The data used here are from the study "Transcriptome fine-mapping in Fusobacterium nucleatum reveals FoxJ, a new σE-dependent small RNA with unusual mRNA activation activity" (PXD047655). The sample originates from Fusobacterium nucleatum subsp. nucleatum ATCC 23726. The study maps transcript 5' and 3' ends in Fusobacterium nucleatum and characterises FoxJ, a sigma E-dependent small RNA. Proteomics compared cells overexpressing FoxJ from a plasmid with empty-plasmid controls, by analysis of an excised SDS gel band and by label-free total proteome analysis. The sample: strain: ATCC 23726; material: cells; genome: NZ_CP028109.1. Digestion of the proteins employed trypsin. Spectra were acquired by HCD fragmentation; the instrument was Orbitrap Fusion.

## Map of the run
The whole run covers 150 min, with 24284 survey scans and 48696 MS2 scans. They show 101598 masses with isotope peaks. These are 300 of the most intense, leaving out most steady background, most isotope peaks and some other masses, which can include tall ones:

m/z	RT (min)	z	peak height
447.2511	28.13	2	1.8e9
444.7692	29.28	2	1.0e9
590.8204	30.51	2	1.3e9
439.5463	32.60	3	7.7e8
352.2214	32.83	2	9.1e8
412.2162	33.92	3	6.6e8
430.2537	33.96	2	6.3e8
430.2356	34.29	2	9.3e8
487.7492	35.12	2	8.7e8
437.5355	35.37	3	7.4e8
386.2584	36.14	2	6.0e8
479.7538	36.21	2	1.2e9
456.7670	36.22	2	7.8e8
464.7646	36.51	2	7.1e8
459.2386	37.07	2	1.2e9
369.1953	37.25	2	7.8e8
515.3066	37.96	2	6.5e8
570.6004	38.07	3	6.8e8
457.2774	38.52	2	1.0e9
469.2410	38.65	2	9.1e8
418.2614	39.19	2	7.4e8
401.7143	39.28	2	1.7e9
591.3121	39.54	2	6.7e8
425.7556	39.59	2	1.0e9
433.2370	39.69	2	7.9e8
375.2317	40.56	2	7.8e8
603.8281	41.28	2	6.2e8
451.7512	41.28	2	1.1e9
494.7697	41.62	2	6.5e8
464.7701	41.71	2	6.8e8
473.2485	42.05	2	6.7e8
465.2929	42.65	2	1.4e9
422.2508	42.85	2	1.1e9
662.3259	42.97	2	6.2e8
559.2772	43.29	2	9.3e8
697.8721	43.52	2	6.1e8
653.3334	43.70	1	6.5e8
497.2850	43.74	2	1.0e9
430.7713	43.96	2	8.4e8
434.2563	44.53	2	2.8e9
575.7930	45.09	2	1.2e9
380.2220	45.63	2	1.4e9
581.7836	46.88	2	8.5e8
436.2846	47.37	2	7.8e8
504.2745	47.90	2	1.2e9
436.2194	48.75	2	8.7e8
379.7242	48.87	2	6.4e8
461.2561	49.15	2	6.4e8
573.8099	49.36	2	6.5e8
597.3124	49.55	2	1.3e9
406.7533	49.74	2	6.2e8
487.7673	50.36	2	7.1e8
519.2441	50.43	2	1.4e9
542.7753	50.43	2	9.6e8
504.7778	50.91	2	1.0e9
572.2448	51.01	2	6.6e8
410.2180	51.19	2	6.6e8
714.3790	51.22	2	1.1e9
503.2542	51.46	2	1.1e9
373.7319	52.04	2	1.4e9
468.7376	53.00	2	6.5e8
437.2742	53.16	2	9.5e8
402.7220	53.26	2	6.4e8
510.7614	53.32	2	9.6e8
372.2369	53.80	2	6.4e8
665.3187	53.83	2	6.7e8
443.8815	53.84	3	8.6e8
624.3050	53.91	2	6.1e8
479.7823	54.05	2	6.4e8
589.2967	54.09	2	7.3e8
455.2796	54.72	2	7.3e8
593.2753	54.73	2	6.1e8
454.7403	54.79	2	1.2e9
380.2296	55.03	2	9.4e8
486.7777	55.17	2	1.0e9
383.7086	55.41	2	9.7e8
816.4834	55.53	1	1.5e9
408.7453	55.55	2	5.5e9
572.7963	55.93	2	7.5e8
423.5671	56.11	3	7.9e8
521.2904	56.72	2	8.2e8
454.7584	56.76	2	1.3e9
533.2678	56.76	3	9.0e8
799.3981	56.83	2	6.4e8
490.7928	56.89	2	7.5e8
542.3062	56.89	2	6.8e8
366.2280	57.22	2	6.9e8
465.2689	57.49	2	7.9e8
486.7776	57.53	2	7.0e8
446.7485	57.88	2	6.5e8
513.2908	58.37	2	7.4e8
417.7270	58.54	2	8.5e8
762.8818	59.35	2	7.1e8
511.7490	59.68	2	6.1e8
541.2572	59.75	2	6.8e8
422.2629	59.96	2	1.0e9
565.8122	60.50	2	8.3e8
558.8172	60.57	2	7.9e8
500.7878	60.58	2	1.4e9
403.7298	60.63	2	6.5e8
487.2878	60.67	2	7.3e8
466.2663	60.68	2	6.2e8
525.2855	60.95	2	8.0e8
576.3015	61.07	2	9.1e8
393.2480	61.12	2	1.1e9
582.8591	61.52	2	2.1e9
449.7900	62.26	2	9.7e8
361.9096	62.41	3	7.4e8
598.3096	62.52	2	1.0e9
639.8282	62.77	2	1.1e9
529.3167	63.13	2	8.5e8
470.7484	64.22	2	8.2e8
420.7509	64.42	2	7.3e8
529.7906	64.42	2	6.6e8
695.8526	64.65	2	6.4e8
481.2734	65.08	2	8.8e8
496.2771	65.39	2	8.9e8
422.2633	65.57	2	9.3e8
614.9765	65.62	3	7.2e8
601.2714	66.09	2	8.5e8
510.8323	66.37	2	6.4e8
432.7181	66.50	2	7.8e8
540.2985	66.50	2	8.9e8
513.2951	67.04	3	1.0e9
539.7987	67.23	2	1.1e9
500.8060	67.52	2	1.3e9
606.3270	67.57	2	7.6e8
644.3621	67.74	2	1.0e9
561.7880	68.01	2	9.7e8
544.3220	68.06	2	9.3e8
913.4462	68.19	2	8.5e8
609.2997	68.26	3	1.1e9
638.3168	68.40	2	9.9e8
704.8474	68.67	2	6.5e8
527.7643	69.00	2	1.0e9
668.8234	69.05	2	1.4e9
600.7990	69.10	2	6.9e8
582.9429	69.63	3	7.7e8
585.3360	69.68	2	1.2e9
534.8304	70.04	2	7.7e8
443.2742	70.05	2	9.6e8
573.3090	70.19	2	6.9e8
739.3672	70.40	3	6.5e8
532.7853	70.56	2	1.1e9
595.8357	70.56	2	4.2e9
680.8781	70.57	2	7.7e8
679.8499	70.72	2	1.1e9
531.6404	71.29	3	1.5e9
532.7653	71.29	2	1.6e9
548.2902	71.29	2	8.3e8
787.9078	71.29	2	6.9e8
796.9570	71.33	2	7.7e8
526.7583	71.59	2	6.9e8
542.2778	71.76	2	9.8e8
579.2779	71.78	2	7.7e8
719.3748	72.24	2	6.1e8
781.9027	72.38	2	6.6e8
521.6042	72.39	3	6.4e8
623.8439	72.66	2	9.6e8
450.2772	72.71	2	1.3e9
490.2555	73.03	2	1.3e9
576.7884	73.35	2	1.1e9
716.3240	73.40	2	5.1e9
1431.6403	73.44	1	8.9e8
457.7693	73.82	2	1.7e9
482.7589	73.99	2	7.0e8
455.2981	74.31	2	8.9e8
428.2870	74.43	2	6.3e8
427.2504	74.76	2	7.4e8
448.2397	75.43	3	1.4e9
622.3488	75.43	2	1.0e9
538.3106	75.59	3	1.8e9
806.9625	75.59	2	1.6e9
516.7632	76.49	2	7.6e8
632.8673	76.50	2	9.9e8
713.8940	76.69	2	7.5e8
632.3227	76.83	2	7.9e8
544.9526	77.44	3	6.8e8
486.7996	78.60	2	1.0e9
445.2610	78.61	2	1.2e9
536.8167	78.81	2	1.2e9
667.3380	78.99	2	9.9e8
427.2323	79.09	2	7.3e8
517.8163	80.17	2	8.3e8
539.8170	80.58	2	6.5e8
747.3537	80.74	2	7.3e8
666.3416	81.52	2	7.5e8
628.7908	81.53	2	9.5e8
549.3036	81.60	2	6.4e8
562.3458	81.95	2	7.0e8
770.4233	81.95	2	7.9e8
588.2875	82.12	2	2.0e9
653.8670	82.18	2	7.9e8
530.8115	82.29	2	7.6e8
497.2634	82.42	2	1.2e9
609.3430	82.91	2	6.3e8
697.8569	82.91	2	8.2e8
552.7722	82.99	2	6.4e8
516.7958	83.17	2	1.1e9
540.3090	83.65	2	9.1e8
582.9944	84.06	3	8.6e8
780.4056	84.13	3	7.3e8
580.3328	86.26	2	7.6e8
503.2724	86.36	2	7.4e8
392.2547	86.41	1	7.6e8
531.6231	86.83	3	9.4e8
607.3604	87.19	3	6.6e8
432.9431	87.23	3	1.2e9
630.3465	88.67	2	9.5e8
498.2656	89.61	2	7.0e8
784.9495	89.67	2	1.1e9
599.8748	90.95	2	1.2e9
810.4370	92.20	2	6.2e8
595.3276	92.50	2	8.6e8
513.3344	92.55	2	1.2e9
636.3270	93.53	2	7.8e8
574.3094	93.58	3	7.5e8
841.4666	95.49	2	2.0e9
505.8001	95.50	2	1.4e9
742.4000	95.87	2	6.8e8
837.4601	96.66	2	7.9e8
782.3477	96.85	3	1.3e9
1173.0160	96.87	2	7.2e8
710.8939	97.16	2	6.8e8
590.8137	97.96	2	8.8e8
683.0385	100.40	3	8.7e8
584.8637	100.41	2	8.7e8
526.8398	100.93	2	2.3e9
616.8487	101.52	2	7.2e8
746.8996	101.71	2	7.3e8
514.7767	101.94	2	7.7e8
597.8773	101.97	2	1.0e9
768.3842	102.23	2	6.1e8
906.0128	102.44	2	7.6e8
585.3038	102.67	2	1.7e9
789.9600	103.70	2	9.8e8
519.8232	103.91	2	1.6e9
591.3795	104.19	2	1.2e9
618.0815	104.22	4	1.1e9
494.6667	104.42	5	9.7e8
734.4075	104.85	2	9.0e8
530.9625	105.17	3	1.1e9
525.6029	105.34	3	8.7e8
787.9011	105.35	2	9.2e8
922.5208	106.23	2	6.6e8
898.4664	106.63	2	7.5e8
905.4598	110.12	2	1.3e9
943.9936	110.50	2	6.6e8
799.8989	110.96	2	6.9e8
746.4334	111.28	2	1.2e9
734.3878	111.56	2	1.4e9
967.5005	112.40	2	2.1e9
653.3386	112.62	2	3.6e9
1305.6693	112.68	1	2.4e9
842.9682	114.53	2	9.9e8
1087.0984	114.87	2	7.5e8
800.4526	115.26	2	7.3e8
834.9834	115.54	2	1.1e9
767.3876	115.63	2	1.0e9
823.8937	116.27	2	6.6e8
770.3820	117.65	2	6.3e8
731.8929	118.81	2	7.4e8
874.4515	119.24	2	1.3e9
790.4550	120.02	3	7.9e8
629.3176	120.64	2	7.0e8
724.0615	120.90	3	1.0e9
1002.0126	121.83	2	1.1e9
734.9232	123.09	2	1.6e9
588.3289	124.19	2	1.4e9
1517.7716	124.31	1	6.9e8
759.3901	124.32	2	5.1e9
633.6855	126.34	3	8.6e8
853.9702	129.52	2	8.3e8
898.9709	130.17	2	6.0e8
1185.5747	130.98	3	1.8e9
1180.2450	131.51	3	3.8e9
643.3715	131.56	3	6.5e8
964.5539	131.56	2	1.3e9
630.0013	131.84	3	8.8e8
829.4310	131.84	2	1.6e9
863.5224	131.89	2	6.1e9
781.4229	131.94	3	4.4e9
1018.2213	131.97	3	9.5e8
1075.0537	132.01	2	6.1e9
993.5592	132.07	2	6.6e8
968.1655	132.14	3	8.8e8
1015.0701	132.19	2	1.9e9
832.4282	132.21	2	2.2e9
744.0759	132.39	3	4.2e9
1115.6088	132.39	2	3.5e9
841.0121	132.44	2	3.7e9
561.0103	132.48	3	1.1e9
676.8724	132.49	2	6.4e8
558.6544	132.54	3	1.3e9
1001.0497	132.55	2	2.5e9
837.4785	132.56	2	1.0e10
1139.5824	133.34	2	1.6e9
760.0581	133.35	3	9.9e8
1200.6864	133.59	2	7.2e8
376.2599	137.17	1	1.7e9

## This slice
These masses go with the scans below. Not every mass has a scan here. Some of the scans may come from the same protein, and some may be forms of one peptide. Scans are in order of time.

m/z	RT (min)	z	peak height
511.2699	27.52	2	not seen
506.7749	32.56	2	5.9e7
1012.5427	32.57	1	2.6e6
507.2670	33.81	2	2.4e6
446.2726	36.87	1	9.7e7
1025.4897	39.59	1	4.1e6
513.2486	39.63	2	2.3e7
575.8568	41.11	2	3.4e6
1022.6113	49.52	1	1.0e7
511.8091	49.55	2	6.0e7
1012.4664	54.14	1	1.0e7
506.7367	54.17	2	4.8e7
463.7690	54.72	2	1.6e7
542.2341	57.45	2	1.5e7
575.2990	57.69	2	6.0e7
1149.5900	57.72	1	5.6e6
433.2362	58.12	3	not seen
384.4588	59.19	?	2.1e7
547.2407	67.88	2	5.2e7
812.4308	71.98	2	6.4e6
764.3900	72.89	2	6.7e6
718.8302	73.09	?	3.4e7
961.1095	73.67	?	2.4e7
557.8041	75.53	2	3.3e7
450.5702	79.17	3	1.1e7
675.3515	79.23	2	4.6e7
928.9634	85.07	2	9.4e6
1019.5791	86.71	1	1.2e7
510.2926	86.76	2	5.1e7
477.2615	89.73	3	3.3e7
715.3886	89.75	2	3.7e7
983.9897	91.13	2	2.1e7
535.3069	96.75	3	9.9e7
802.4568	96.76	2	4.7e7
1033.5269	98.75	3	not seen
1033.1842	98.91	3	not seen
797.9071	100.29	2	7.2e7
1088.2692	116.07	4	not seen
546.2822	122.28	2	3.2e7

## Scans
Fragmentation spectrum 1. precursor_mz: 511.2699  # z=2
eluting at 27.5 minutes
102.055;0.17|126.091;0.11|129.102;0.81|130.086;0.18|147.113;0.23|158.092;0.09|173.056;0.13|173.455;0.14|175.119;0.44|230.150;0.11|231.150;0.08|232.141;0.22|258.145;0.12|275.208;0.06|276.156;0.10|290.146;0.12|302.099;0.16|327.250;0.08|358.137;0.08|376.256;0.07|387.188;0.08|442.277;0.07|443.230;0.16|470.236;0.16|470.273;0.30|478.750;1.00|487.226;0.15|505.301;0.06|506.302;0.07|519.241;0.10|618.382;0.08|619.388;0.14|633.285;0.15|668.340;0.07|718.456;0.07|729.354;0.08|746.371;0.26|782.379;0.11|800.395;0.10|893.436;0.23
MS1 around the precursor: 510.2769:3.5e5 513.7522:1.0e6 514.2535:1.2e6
Candidate: KFINNEEK (confidence 0.99)
Peak identities:
102.055: E immonium
129.102: y1-H2O
130.086: y1-NH3
147.113: y1
258.145: y2-H2O
276.156: y2
358.137: NNE internal
387.188: y3-H2O
519.241: y4
633.285: y5
729.354: b6-NH3
893.436: y7

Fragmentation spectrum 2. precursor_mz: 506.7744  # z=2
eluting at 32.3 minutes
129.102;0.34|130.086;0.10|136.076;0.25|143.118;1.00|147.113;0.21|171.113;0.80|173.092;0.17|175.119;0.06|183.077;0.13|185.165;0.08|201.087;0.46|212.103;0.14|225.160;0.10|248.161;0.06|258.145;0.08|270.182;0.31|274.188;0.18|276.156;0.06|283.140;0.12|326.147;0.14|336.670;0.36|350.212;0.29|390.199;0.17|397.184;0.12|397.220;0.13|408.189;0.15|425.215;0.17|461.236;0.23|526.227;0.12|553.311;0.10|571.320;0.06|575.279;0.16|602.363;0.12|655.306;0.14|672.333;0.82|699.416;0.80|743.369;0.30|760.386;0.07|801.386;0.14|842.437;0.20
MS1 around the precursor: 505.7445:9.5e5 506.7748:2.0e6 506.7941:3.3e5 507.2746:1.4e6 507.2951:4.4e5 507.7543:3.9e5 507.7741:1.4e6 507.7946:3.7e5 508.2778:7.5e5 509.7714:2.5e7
Candidate: AVVAPNANEK (confidence 0.99)
Peak identities:
129.102: y1-H2O
130.086: y1-NH3
143.118: a2
147.113: y1
171.113: b2
212.103: PN internal
258.145: y2-H2O
270.182: b3
276.156: y2
283.140: APN internal
336.670: y6++
390.199: y3
397.184: PNAN internal
461.236: y4
526.227: PNANE internal
575.279: y5
655.306: y6-NH3
672.333: y6
743.369: y7
842.437: y8

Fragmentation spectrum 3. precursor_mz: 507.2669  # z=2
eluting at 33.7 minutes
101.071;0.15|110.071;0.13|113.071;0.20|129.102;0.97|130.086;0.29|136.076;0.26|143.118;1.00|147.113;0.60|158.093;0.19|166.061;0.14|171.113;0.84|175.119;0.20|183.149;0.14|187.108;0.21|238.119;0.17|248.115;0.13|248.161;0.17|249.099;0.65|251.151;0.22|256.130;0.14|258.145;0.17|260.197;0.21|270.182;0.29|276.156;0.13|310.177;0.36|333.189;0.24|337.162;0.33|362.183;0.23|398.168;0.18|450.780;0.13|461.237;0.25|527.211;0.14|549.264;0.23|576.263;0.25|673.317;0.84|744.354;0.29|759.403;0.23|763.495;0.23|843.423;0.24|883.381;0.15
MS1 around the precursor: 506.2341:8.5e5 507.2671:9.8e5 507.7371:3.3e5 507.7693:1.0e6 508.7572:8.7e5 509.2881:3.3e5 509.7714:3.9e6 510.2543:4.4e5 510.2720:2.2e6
Against scan 2, this peptide measures about 0.99 Da heavier. Shared peaks include scan 2's b2, b3, y1, y2 and y4. Shifted by that mass, divided by the ion's charge: that scan's y5 to 576.263, y6 to 673.317, y6++ to 337.162, y7 to 744.354, y8 to 843.423.
Candidate: AVVAPN[Deamidated]ANEK (confidence 0.90); else AVVAPNAN[Deamidated]EK (confidence 0.05)
The fragments leave the site open.
Peak identities, assuming the first:
129.102: y1-H2O
130.086: y1-NH3
143.118: a2
147.113: y1
171.113: b2
258.145: y2-H2O
270.182: b3
276.156: y2
337.162: y6++
398.168: PN[Deamidated]AN internal
461.237: y4
527.211: PN[Deamidated]ANE internal
576.263: y5
673.317: y6
744.354: y7
843.423: y8

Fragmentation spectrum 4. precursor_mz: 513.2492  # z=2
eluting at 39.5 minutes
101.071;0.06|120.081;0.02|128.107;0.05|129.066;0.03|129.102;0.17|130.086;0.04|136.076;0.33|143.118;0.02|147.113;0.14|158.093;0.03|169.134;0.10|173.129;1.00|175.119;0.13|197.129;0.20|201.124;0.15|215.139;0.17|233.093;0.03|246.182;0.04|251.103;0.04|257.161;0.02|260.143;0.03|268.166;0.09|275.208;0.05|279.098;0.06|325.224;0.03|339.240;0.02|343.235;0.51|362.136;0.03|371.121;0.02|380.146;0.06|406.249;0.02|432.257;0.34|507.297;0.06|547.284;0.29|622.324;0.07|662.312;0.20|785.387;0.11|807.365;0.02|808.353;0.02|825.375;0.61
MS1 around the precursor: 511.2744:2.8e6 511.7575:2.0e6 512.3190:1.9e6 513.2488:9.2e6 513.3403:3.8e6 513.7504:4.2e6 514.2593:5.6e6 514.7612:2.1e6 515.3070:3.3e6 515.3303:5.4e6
Candidate: TVYDDGTVR (confidence 0.85); else TVYDDGSIR (confidence 0.15)
More than one sequence is compatible with the scan.
Peak identities, assuming the first:
136.076: Y immonium
158.093: y1-NH3
173.129: a2
175.119: y1
201.124: b2
251.103: YD-CO internal
257.161: y2-NH3
279.098: YD internal
432.257: y4
547.284: y5
662.312: y6
807.365: y7-H2O
808.353: y7-NH3
825.375: y7

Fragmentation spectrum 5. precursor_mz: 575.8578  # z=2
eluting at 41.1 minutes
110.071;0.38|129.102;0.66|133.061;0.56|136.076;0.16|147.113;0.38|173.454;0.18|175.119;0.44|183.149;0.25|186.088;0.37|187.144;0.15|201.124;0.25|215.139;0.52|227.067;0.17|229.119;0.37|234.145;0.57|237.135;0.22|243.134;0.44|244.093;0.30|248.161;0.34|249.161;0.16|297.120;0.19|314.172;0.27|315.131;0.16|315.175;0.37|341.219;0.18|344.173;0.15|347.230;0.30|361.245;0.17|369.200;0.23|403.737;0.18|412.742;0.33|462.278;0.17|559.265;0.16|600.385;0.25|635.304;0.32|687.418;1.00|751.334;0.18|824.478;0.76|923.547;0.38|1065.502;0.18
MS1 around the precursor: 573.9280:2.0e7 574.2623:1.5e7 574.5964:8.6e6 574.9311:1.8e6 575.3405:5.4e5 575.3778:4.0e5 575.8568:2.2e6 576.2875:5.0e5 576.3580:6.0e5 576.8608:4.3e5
Candidate: KVVHSALGALR (confidence 0.99)
Peak identities:
110.071: H immonium
175.119: y1
403.737: y8-H2O++
412.742: y8++
462.278: y9++
600.385: y6
687.418: y7
824.478: y8
923.547: y9

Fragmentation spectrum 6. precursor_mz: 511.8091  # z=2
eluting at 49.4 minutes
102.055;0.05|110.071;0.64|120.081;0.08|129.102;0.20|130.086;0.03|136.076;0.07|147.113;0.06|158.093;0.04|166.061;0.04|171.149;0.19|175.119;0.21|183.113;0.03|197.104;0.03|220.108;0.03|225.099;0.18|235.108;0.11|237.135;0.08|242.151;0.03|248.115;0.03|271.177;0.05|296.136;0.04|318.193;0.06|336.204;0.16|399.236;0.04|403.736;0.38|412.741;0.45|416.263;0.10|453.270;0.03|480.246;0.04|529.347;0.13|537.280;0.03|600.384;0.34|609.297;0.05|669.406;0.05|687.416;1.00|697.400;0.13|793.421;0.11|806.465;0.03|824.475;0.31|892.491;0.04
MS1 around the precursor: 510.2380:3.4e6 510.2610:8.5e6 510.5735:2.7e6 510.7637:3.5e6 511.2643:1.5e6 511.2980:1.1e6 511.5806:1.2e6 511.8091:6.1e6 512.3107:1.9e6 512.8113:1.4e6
Against scan 5, this peptide measures about 128.10 Da lighter. Recurring here: that scan's y1, y6, y7, y8 and y8++.
Candidate: VVHSALGALR (confidence 0.99)
Peak identities:
110.071: H immonium
158.093: y1-NH3
171.149: a2
175.119: y1
197.104: HS-CO internal
225.099: HS internal
237.135: VH internal
242.151: ALG internal
271.177: y2-NH3
296.136: HSA internal
318.193: b3-H2O
336.204: b3
399.236: y4-NH3
403.736: y8-H2O++
412.741: y8++
416.263: y4
453.270: y9-H2O++
529.347: y5
600.384: y6
669.406: y7-H2O
687.416: y7
806.465: y8-H2O
824.475: y8

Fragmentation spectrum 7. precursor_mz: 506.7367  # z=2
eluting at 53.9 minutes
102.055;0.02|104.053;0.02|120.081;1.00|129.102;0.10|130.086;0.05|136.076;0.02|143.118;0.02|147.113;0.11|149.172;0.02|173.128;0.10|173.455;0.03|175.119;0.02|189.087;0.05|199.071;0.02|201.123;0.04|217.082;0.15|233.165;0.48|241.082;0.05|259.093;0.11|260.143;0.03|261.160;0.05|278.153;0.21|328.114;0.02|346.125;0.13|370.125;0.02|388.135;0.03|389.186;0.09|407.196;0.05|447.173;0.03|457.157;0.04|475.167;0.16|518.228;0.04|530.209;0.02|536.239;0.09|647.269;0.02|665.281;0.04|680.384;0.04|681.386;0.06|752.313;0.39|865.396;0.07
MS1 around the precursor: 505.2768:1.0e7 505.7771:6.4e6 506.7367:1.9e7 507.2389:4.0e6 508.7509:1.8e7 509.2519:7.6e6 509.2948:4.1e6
Candidate: FLSEEEMK (confidence 0.99)
Peak identities:
102.055: E immonium
104.053: M immonium
120.081: F immonium
129.102: y1-H2O
130.086: y1-NH3
147.113: y1
173.128: LS-CO internal
189.087: SE-CO internal
199.071: SE-H2O internal
201.123: LS internal
217.082: SE internal
233.165: a2
241.082: EE-H2O internal
259.093: EE internal
260.143: y2-H2O
261.160: b2
278.153: y2
328.114: SEE-H2O internal
346.125: SEE internal
370.125: EEE-H2O internal
388.135: EEE internal
389.186: y3-H2O
407.196: y3
475.167: SEEE internal
518.228: y4-H2O
536.239: y4
647.269: y5-H2O
665.281: y5
752.313: y6
865.396: y7

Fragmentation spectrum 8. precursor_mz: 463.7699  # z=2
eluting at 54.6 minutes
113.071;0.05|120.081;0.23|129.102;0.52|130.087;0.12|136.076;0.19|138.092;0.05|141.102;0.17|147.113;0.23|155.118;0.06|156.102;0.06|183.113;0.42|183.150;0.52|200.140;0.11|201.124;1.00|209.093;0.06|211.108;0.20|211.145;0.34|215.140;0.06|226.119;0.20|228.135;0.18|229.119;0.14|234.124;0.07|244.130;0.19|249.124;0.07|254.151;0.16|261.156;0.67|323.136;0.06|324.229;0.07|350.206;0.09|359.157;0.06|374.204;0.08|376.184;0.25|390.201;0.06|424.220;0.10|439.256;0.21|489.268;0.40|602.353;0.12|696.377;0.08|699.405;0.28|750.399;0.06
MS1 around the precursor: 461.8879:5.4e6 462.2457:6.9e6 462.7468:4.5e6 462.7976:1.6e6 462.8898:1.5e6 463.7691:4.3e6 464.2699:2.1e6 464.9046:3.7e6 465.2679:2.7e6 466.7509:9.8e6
Candidate: INPILDNK (confidence 0.99)
Peak identities:
129.102: y1-H2O
130.087: y1-NH3
147.113: y1
200.140: a2
211.108: b2-NH3
228.135: b2
244.130: y2-NH3
261.156: y2
324.229: PIL internal
350.206: y6++
359.157: y3-NH3
376.184: y3
439.256: PILD internal
489.268: y4
602.353: y5
699.405: y6

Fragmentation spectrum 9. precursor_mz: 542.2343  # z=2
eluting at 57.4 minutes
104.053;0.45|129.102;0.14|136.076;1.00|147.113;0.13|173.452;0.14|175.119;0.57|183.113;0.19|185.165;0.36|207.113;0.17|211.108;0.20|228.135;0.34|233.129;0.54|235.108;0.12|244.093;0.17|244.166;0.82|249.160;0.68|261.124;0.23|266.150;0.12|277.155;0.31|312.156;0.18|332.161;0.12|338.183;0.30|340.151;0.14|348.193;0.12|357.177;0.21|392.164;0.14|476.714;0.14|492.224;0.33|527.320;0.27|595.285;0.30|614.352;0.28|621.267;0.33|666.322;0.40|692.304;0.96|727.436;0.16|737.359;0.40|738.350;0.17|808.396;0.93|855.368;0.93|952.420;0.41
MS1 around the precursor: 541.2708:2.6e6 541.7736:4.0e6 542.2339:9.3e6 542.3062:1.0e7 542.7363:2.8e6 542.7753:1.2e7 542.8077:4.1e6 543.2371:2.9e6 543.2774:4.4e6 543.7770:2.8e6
Candidate: MPYAEAMDR (confidence 0.99)
Peak identities:
104.053: M immonium
136.076: Y immonium
175.119: y1
332.161: PYA internal
392.164: b3
476.714: y8++
492.224: y4
621.267: y5
692.304: y6
855.368: y7
952.420: y8
Probably mixed in: LYAAAGAEYR (2+, m/z 542.78): b2 277.155, y2 338.183, b3 348.193, y5 595.285, y6 666.322, y7 737.359, y8 808.396

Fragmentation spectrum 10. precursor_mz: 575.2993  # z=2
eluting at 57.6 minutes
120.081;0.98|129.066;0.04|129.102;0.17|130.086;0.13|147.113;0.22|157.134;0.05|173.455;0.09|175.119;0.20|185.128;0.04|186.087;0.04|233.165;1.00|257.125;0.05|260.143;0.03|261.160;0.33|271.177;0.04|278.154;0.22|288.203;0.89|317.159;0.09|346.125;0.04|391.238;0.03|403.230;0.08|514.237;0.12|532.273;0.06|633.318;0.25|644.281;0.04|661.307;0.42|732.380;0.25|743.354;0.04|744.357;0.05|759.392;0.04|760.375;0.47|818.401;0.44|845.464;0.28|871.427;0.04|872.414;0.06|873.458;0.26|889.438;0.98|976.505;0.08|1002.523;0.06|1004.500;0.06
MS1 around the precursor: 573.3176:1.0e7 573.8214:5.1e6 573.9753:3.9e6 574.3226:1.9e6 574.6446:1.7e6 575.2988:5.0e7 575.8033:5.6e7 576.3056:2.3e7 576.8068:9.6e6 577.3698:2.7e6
Candidate: FLAGQTEDIR (confidence 0.99)
Peak identities:
120.081: F immonium
129.066: AG internal
157.134: LA-CO internal
175.119: y1
185.128: LA internal
186.087: GQ internal
233.165: a2
257.125: AGQ internal
261.160: b2
271.177: y2-NH3
288.203: y2
346.125: TED internal
403.230: y3
532.273: y4
633.318: y5
744.357: y6-NH3
818.401: y7
871.427: y8-H2O
872.414: y8-NH3
889.438: y8
1002.523: y9
Probably mixed in: NRENFVIMK (2+, m/z 575.80): y1 147.113, y2 278.154, y3 391.238, b4 514.237, b5 661.307, b6 760.375, b7 873.458, b8 1004.500

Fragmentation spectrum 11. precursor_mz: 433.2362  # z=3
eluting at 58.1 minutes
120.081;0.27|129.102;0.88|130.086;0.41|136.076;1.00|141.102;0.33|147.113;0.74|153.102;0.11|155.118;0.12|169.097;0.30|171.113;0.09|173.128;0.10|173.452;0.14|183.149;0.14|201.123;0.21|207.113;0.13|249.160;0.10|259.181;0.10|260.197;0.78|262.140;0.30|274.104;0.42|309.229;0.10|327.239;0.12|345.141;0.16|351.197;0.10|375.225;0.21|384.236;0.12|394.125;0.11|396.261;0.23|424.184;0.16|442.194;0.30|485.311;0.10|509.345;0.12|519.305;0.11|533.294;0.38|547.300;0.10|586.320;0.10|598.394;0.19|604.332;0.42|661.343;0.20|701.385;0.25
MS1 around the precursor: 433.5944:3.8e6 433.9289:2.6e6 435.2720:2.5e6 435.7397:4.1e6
Candidate: IRNYNVYLDK (confidence 0.99)
Peak identities:
129.102: y1-H2O
130.086: y1-NH3
136.076: Y immonium
147.113: y1
262.140: y2
375.225: y3
384.236: b3
519.305: a4
547.300: b4
661.343: b5

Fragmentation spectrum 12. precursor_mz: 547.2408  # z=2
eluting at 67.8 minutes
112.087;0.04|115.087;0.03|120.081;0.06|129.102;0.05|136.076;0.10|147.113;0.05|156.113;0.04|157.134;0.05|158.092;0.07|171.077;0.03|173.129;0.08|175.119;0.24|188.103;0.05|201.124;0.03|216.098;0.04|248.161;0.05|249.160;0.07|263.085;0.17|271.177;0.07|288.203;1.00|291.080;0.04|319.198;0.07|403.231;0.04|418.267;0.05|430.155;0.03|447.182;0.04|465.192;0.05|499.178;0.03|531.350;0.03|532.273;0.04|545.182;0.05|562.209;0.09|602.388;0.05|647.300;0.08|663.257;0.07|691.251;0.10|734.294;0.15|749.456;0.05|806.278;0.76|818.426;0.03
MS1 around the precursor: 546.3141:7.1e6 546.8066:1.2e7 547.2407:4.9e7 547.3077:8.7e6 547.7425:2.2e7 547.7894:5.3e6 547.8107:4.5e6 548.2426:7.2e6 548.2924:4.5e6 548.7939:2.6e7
Candidate: C[Pyro-carbamidomethyl]FRDEDLR (confidence 0.75); else something else (confidence 0.25)
Peak identities:
112.087: R-NH3 immonium
120.081: F immonium
158.092: y1-NH3
175.119: y1
263.085: a2
271.177: y2-NH3
288.203: y2
291.080: b2
403.231: y3
430.155: b3-NH3
447.182: b3
532.273: y4
545.182: b4-NH3
562.209: b4
647.300: y5
663.257: a5
691.251: b5
806.278: b6

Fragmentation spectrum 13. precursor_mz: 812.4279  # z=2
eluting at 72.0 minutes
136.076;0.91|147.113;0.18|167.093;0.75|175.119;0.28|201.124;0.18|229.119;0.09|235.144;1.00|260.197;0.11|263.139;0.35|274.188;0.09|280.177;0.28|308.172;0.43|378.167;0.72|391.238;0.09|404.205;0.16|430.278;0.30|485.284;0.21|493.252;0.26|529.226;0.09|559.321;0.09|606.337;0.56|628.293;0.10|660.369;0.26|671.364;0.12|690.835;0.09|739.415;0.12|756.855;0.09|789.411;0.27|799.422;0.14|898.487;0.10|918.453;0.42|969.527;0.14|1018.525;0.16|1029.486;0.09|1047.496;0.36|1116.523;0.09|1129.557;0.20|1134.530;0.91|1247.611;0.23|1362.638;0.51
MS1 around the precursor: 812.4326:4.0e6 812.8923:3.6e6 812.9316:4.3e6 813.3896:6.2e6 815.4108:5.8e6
Candidate: unknown
Some peaks fit a peptide that may have been co-isolated: YVDLSEEETEGVVR (2+, m/z 812.89): y1 175.119, b2 263.139, y2 274.188, b3 378.167, y4 430.278, y5 559.321, y6 660.369, y7 789.411, y8 918.453, y9 1047.496, y10 1134.530, y11 1247.611, y12 1362.638

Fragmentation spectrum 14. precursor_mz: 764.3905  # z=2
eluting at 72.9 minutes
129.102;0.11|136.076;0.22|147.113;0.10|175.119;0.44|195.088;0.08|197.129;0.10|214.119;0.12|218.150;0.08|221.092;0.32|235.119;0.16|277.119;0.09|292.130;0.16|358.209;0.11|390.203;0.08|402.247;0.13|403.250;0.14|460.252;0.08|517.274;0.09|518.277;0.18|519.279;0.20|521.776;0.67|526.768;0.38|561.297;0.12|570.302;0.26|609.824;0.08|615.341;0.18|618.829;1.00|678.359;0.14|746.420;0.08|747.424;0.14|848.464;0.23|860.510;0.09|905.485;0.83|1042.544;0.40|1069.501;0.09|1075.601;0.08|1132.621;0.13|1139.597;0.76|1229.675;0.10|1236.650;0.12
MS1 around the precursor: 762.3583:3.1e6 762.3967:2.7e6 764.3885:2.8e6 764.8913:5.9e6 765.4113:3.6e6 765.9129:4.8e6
Candidate: YGAPPHGGLAFGIDR (confidence 0.99)
Peak identities:
136.076: Y immonium
175.119: y1
195.088: HG internal
221.092: b2
235.119: PH internal
292.130: b3
460.252: y4
521.776: y10++
561.297: y11-H2O++
570.302: y11++
609.824: y12-H2O++
618.829: y12++
678.359: y6
848.464: y8
905.485: y9
1042.544: y10
1139.597: y11
1236.650: y12

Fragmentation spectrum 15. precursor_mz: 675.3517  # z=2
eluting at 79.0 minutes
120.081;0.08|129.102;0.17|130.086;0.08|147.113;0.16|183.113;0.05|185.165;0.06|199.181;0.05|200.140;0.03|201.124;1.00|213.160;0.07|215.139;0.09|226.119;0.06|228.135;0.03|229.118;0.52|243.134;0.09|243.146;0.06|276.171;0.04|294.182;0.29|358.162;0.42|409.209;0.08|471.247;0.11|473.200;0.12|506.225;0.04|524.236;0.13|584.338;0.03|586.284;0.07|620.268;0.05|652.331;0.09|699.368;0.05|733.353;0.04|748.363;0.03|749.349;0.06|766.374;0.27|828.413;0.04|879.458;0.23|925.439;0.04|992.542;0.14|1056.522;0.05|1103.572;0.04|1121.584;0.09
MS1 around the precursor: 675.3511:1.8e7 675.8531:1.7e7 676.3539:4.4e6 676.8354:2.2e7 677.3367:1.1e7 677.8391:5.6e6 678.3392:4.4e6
Candidate: DLELINKDDFK (confidence 0.99)
Peak identities:
120.081: F immonium
129.102: y1-H2O
130.086: y1-NH3
147.113: y1
200.140: IN-CO internal
201.124: a2
215.139: LE-CO internal
228.135: IN internal
229.118: b2
243.134: LE internal
243.146: NK internal
276.171: y2-H2O
294.182: y2
358.162: b3
409.209: y3
471.247: b4
473.200: NKDD internal
506.225: y4-H2O
524.236: y4
652.331: y5
748.363: y6-H2O
749.349: y6-NH3
766.374: y6
879.458: y7
992.542: y8
1056.522: b9
1103.572: y9-H2O
1121.584: y9

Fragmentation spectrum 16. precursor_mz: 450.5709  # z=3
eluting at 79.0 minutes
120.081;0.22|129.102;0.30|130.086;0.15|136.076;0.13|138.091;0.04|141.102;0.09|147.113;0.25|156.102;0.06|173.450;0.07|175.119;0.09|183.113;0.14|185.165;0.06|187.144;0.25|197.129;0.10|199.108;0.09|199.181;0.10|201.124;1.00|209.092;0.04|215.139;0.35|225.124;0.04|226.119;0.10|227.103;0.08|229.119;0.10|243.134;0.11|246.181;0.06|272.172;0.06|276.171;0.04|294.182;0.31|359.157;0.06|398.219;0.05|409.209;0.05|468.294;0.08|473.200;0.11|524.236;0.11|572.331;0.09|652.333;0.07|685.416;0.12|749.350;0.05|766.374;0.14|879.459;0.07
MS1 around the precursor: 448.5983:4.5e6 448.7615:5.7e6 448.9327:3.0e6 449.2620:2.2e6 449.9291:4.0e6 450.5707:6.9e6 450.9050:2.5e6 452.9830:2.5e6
The same neutral mass as scan 15, in a different charge state and at about the same time. Shared peaks include scan 15's b2, y1, y2, y3, y4, y5, y6 and y7.
Candidate: DLELINKDDFK (confidence 0.99)
Peak identities:
120.081: F immonium
129.102: y1-H2O
130.086: y1-NH3
147.113: y1
201.124: a2
215.139: LE-CO internal
225.124: LE-H2O internal
229.119: b2
243.134: LE internal
276.171: y2-H2O
294.182: y2
359.157: KDD internal
409.209: y3
473.200: NKDD internal
524.236: y4
652.333: y5
749.350: y6-NH3
766.374: y6
879.459: y7

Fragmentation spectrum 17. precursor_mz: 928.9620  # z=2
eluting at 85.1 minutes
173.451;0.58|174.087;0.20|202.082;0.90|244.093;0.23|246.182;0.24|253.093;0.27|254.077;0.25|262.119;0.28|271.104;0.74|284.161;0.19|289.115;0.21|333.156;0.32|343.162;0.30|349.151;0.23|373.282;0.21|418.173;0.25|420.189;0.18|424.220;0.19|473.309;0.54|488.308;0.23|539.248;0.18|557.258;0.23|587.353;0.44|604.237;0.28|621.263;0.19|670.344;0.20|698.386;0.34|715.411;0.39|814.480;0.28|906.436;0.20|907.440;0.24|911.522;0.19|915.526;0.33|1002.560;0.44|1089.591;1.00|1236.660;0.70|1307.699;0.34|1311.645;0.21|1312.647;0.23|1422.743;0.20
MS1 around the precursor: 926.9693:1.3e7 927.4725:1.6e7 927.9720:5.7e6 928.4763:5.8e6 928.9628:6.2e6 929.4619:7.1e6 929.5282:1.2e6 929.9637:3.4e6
Candidate: NSSFNAFSSTVQNGGLVK (confidence 0.99)
Peak identities:
174.087: a2
202.082: b2
246.182: y2
262.119: FN internal
271.104: b3-H2O
289.115: b3
333.156: FNA internal
349.151: SFN internal
418.173: b4-H2O
420.189: SFNA internal
473.309: y5
587.353: y6
604.237: b6-NH3
621.263: b6
698.386: y7-NH3
715.411: y7
814.480: y8
915.526: y9
1002.560: y10
1089.591: y11
1236.660: y12
1307.699: y13

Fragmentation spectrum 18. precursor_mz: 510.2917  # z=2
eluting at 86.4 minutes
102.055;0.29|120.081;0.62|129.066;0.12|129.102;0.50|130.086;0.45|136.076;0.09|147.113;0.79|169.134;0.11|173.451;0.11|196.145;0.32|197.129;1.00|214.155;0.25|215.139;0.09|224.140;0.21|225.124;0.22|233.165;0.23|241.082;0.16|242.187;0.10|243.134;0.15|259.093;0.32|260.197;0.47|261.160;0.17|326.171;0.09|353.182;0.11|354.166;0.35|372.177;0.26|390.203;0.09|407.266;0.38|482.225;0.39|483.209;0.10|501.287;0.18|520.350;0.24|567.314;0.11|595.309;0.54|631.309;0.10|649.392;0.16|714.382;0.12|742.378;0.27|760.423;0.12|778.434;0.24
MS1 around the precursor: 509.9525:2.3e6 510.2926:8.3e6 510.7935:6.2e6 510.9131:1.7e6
Candidate: QLEELFIK (confidence 0.99)
Peak identities:
102.055: E immonium
120.081: F immonium
129.102: y1-H2O
130.086: y1-NH3
147.113: y1
214.155: a2
215.139: LE-CO internal
224.140: b2-H2O
225.124: b2-NH3
233.165: LF-CO internal
241.082: EE-H2O internal
242.187: y2-H2O
243.134: LE internal
259.093: EE internal
260.197: y2
261.160: LF internal
353.182: b3-H2O
354.166: b3-NH3
372.177: LEE internal
390.203: ELF internal
407.266: y3
482.225: b4-H2O
483.209: b4-NH3
501.287: precursor-H2O++
520.350: y4
595.309: b5-H2O
649.392: y5
742.378: b6-H2O
760.423: y6-H2O
778.434: y6

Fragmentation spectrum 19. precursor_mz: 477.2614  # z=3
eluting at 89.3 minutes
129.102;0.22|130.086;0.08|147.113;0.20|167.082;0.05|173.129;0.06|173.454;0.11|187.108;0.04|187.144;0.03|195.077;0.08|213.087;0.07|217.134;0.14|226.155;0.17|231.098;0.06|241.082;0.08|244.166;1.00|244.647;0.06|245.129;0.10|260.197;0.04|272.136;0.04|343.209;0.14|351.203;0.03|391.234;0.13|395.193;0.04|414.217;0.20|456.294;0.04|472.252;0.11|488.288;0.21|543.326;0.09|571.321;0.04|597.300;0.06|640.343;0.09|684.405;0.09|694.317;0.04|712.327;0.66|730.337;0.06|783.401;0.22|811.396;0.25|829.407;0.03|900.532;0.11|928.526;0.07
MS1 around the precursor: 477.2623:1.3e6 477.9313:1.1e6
Candidate: EESIRDVIPFPK (confidence 0.99)
Peak identities:
129.102: y1-H2O
130.086: y1-NH3
147.113: y1
217.134: PF-CO internal
226.155: y2-H2O
231.098: a2
241.082: b2-H2O
244.166: y2
244.647: y4++
245.129: PF internal
272.136: RD internal
391.234: y3
472.252: SIRD internal
488.288: y4
597.300: b5-H2O
712.327: b6-H2O
730.337: b6
811.396: b7-H2O
829.407: b7

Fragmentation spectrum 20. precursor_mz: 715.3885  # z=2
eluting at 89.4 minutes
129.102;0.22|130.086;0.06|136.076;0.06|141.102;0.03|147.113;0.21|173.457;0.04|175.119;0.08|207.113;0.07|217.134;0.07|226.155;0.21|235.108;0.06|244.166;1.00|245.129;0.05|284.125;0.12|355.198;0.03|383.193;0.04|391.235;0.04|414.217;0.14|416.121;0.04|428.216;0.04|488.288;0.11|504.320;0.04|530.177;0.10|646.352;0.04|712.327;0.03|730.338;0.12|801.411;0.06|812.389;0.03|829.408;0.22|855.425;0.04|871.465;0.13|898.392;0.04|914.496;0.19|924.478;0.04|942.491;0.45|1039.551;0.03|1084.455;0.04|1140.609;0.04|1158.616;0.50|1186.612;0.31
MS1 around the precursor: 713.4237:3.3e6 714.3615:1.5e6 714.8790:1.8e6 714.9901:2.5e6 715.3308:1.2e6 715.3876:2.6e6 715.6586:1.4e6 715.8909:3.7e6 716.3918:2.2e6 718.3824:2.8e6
Same neutral mass as scan 19, in a different charge state and at about the same time. Recurring here: scan 19's b6, b7, y1, y2, y3 and y4.
Candidate: EESIRDVIPFPK (confidence 0.99)
Peak identities:
129.102: y1-H2O
130.086: y1-NH3
147.113: y1
217.134: PF-CO internal
226.155: y2-H2O
244.166: y2
245.129: PF internal
391.235: y3
488.288: y4
712.327: b6-H2O
730.338: b6
801.411: a7
829.408: b7
914.496: a8
924.478: b8-H2O
942.491: b8
1039.551: b9
1158.616: a10
1186.612: b10

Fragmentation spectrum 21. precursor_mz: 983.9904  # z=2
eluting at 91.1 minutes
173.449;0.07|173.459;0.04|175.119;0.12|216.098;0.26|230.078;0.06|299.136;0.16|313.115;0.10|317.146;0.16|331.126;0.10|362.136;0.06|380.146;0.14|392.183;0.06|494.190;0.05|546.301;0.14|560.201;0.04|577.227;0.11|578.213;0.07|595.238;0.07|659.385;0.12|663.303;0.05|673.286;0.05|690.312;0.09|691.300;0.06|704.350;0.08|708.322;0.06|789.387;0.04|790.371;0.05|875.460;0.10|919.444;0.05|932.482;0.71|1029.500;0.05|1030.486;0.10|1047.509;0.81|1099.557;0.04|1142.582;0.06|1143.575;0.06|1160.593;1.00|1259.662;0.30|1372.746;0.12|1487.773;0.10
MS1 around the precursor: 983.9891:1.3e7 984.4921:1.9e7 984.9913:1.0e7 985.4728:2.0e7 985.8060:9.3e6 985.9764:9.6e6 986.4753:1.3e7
Candidate: TNTYDLVLN[Deamidated]GSEIGGGSIR (confidence 0.99)
Peak identities:
175.119: y1
216.098: b2
299.136: b3-H2O
317.146: b3
362.136: TYD-H2O internal
380.146: TYD internal
392.183: YDL internal
494.190: NTYD internal
546.301: y6
577.227: b5-H2O
578.213: b5-NH3
595.238: b5
659.385: y7
690.312: b6-H2O
691.300: b6-NH3
708.322: b6
789.387: b7-H2O
790.371: b7-NH3
875.460: y9
932.482: y10
1029.500: y11-H2O
1030.486: y11-NH3
1047.509: y11
1142.582: y12-H2O
1143.575: y12-NH3
1160.593: y12
1259.662: y13
1372.746: y14
1487.773: y15

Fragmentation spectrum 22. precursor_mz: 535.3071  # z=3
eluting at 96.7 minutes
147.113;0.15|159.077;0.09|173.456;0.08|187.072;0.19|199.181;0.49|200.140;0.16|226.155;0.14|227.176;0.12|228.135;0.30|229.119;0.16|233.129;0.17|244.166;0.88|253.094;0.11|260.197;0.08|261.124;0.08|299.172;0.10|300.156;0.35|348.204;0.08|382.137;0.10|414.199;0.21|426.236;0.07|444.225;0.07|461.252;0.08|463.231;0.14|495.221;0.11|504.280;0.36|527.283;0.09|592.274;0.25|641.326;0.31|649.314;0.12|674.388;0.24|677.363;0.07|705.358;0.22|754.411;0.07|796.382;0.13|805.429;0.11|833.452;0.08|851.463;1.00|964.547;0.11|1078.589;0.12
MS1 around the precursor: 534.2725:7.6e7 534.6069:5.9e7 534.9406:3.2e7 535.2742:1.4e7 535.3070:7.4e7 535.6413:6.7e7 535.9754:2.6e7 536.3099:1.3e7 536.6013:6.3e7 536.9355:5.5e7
Candidate: ILDALNIPIHDELK (confidence 0.99)
Peak identities:
147.113: y1
199.181: a2
227.176: b2
260.197: y2
299.172: ALN internal
300.156: LDA internal
348.204: PIH internal
382.137: HDE internal
414.199: DALN internal
426.236: y7++
463.231: PIHD internal
495.221: IHDE internal
592.274: PIHDE internal
641.326: y5
705.358: PIHDEL internal
754.411: y6
833.452: y7-H2O
851.463: y7
964.547: y8
1078.589: y9
Probably mixed in: KFGQMGFMGLPYPK (3+, m/z 534.27): y2 244.166, b4 461.252, y4 504.280, b6 649.314, y6 674.388, b7 796.382, y7 805.429

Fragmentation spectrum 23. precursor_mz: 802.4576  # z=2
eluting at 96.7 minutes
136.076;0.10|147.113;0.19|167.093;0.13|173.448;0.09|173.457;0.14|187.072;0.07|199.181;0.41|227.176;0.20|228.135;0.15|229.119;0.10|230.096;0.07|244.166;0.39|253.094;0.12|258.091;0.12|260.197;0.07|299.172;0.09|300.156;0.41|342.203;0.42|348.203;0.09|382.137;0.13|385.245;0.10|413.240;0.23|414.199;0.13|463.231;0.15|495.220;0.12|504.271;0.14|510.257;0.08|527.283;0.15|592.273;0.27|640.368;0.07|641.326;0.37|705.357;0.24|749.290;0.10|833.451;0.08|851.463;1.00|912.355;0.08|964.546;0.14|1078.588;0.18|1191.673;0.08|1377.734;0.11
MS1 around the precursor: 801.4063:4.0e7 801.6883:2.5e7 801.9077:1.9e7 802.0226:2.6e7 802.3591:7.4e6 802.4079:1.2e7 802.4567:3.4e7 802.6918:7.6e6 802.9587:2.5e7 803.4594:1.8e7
Same neutral mass as scan 22, at another charge and at about the same time. Recurring here: that scan's b2, y1, y2, y5, y7, y8 and y9.
Candidate: ILDALNIPIHDELK (confidence 0.99)
Peak identities:
147.113: y1
187.072: DA internal
199.181: a2
227.176: b2
228.135: LN internal
229.119: LD internal
253.094: HD internal
260.197: y2
299.172: ALN internal
300.156: LDA internal
342.203: b3
348.203: PIH internal
382.137: HDE internal
385.245: a4
413.240: b4
414.199: DALN internal
463.231: PIHD internal
495.220: IHDE internal
504.271: y4
592.273: PIHDE internal
640.368: b6
641.326: y5
705.357: PIHDEL internal
833.451: y7-H2O
851.463: y7
964.546: y8
1078.588: y9
1191.673: y10
1377.734: y12

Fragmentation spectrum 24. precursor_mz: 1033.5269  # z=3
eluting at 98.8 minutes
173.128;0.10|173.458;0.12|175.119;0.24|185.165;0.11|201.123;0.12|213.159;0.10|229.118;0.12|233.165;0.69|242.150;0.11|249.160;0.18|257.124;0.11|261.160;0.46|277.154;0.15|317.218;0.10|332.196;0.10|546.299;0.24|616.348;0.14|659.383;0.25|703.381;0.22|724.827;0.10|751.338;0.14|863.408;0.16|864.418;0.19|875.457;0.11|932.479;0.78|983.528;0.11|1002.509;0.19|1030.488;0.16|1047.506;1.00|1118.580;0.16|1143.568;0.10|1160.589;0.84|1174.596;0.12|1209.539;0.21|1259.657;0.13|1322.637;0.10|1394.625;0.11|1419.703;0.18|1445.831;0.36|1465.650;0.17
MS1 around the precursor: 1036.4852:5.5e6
Candidate: FLAGQTEDIRTNTYDLVLN[Deamidated]GSEIGGGSIR as its M+1 isotope (confidence 0.90)
Peak identities:
173.128: SI-CO internal
175.119: y1
185.165: LV-CO internal
201.123: SI internal
213.159: LV internal
229.118: DI internal
233.165: a2
242.150: LAG internal
257.124: AGQ internal
261.160: b2
332.196: b3
546.299: y6
659.383: y7
863.408: b15++
875.457: y9
932.479: y10
1030.488: y11-NH3
1047.506: y11
1118.580: y21++
1143.568: y12-NH3
1160.589: y12
1259.657: y13

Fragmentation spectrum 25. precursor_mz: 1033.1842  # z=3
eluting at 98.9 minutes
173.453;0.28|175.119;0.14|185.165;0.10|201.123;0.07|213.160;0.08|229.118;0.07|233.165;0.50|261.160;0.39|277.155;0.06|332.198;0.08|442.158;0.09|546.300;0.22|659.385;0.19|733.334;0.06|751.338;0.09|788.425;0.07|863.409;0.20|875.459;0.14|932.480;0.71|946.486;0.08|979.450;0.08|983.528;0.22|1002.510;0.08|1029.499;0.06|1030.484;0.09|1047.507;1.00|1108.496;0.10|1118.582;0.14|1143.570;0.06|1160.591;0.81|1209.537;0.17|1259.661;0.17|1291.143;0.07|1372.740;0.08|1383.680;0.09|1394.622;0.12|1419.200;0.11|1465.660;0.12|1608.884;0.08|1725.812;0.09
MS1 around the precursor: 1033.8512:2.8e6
Against scan 21, this peptide measures about 1130.56 Da heavier. Shared peaks include that scan's y6, y7, y9, y10, y11, y12, y13 and y14. Moved by the same mass: that scan's b5 to 1725.812 (b15 here).
Candidate: FLAGQTEDIRTNTYDLVLN[Deamidated]GSEIGGGSIR (confidence 0.99)
Peak identities:
175.119: y1
185.165: LV-CO internal
201.123: SI internal
213.160: LV internal
229.118: DI internal
233.165: a2
261.160: b2
332.198: b3
546.300: y6
659.385: y7
788.425: y8
863.409: b15++
875.459: y9
932.480: y10
1029.499: y11-H2O
1030.484: y11-NH3
1047.507: y11
1118.582: y21++
1143.570: y12-NH3
1160.591: y12
1259.661: y13
1291.143: y24++
1372.740: y14
1383.680: y26++
1419.200: y27++
1725.812: b15

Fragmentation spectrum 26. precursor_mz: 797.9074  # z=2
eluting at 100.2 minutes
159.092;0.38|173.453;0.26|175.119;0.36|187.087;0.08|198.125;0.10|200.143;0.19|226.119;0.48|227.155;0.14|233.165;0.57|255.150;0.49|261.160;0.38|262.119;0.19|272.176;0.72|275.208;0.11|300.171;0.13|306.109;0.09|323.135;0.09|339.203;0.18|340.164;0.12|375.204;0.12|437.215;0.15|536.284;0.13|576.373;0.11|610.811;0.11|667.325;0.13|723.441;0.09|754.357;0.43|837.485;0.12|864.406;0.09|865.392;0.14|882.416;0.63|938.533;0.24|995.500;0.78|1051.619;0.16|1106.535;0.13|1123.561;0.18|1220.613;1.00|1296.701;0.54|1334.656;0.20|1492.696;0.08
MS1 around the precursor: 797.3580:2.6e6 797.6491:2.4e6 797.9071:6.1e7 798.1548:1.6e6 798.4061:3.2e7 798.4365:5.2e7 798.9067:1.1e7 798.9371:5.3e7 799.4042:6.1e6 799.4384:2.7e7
Candidate: IFNPQIQSMVFDR (confidence 0.99)
Peak identities:
175.119: y1
198.125: PQ-CO internal
226.119: PQ internal
233.165: a2
261.160: b2
262.119: FN internal
339.203: PQI internal
340.164: NPQ internal
375.204: b3
437.215: y3
536.284: y4
610.811: y10++
667.325: y5
754.357: y6
864.406: y7-H2O
865.392: y7-NH3
882.416: y7
995.500: y8
1106.535: y9-NH3
1123.561: y9
1220.613: y10
1334.656: y11
Probably mixed in: WLGGMLTNFSTIKK (2+, m/z 798.44): y2 275.208, b2 300.171, y5 576.373, y6 723.441, y7 837.485, y8 938.533, y9 1051.619, y12 1296.701

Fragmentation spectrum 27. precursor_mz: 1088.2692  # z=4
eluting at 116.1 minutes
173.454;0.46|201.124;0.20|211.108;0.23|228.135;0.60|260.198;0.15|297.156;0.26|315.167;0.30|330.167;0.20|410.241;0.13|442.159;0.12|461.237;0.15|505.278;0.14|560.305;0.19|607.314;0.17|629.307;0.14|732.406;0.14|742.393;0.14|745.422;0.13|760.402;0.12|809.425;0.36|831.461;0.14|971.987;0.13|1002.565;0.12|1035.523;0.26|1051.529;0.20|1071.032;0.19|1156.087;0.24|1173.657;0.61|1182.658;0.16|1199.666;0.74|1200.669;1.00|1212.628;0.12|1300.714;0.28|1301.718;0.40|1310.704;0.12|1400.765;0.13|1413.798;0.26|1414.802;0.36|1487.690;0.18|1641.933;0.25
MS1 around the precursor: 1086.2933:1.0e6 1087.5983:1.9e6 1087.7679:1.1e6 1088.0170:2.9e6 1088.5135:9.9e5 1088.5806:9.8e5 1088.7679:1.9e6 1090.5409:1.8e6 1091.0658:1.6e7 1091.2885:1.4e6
Candidate: no peptide assigned
Some peaks fit a peptide that may have been co-isolated: AAGYGLGGILTPTGLGTIVQEGK (2+, m/z 1087.10): y4 461.237, y5 560.305, b9 760.402, y8 831.461, y12 1199.666, y13 1300.714, y14 1413.798

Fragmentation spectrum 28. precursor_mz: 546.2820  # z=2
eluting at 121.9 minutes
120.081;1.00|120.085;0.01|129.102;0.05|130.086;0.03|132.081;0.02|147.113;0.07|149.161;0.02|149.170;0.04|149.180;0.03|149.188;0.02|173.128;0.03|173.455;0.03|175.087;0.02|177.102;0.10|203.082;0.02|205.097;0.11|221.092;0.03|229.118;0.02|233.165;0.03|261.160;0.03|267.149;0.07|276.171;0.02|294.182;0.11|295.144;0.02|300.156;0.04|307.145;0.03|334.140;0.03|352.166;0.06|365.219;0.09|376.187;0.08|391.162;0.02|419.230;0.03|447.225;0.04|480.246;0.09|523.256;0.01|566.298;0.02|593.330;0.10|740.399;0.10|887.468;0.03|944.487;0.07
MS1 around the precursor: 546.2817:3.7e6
Candidate: FGFFLDAFK (confidence 0.99)
Peak identities:
120.081: F immonium
129.102: y1-H2O
130.086: y1-NH3
147.113: y1
177.102: a2
205.097: b2
229.118: LD internal
233.165: FL-CO internal
261.160: FL internal
267.149: FF-CO internal
276.171: y2-H2O
294.182: y2
295.144: FF internal
300.156: LDA internal
334.140: DAF internal
352.166: b3
365.219: y3
376.187: FLD internal
447.225: FLDA internal
480.246: y4
523.256: FFLD internal
593.330: y5
740.399: y6
887.468: y7
944.487: y8

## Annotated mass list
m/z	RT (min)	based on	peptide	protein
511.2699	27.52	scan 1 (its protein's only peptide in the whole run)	KFINNEEK	Ser/Thr phosphatase family protein (D5RF87) (rests on one peptide)
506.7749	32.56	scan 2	AVVAPNANEK	aspS
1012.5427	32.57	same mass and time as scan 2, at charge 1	AVVAPNANEK	aspS
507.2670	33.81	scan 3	AVVAPN[Deamidated]ANEK (site uncertain)	aspS
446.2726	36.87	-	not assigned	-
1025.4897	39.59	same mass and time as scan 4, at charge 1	TVYDDGTVR	Uncharacterized protein (D5REW8)
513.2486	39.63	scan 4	TVYDDGTVR	Uncharacterized protein (D5REW8)
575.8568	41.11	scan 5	KVVHSALGALR	aspS
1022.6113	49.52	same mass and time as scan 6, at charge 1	VVHSALGALR	aspS
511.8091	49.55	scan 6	VVHSALGALR	aspS
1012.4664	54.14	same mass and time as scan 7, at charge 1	FLSEEEMK	aspS
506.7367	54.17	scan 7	FLSEEEMK	aspS
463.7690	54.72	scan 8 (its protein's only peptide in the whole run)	INPILDNK	Uncharacterized protein (D5RAW2) (rests on one peptide)
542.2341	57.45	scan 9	MPYAEAMDR	aspS
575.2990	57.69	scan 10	FLAGQTEDIR	aspS
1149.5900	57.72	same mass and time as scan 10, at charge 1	FLAGQTEDIR	aspS
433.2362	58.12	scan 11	IRNYNVYLDK	Uncharacterized protein (D5REW8)
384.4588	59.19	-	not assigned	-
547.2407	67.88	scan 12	C[Pyro-carbamidomethyl]FRDEDLR (uncertain)	aspS, if the peptide is right
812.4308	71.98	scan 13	not assigned	-
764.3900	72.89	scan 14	YGAPPHGGLAFGIDR	aspS
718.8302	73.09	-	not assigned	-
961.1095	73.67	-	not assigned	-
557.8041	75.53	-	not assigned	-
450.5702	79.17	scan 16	DLELINKDDFK	aspS
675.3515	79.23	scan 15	DLELINKDDFK	aspS
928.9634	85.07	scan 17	NSSFNAFSSTVQNGGLVK	aspS
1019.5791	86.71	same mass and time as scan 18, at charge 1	QLEELFIK	aspS
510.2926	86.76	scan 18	QLEELFIK	aspS
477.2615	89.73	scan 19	EESIRDVIPFPK	aspS
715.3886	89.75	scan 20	EESIRDVIPFPK	aspS
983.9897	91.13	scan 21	TNTYDLVLN[Deamidated]GSEIGGGSIR	aspS
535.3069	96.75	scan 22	ILDALNIPIHDELK	Uncharacterized protein (D5REW8)
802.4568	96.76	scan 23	ILDALNIPIHDELK	Uncharacterized protein (D5REW8)
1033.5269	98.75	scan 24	FLAGQTEDIRTNTYDLVLN[Deamidated]GSEIGGGSIR as its M+1 isotope	aspS
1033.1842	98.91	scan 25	FLAGQTEDIRTNTYDLVLN[Deamidated]GSEIGGGSIR	aspS
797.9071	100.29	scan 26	IFNPQIQSMVFDR	aspS
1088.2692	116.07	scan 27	not assigned	-
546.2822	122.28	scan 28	FGFFLDAFK	aspS

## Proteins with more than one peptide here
- Scans 2, 3, 5, 6, 7, 9, 10, 14, 15, 16, 17, 18, 19, 20, 21, 24, 25, 26 and 28: 15 peptides of Aspartate--tRNA ligase (aspS, Q8RGJ4). These scans cover residues 277-285, 308-335, 374-381, 403-413, 419-429, 466-507, 519-542, 550-561 and 580-587 of its 592 residues. Scan 12 may belong here too.
- Scans 4, 11, 22 and 23: 3 peptides of Uncharacterized protein (HMPREF0397_1753, D5REW8). These scans cover residues 47-55 and 70-93 of its 157 residues.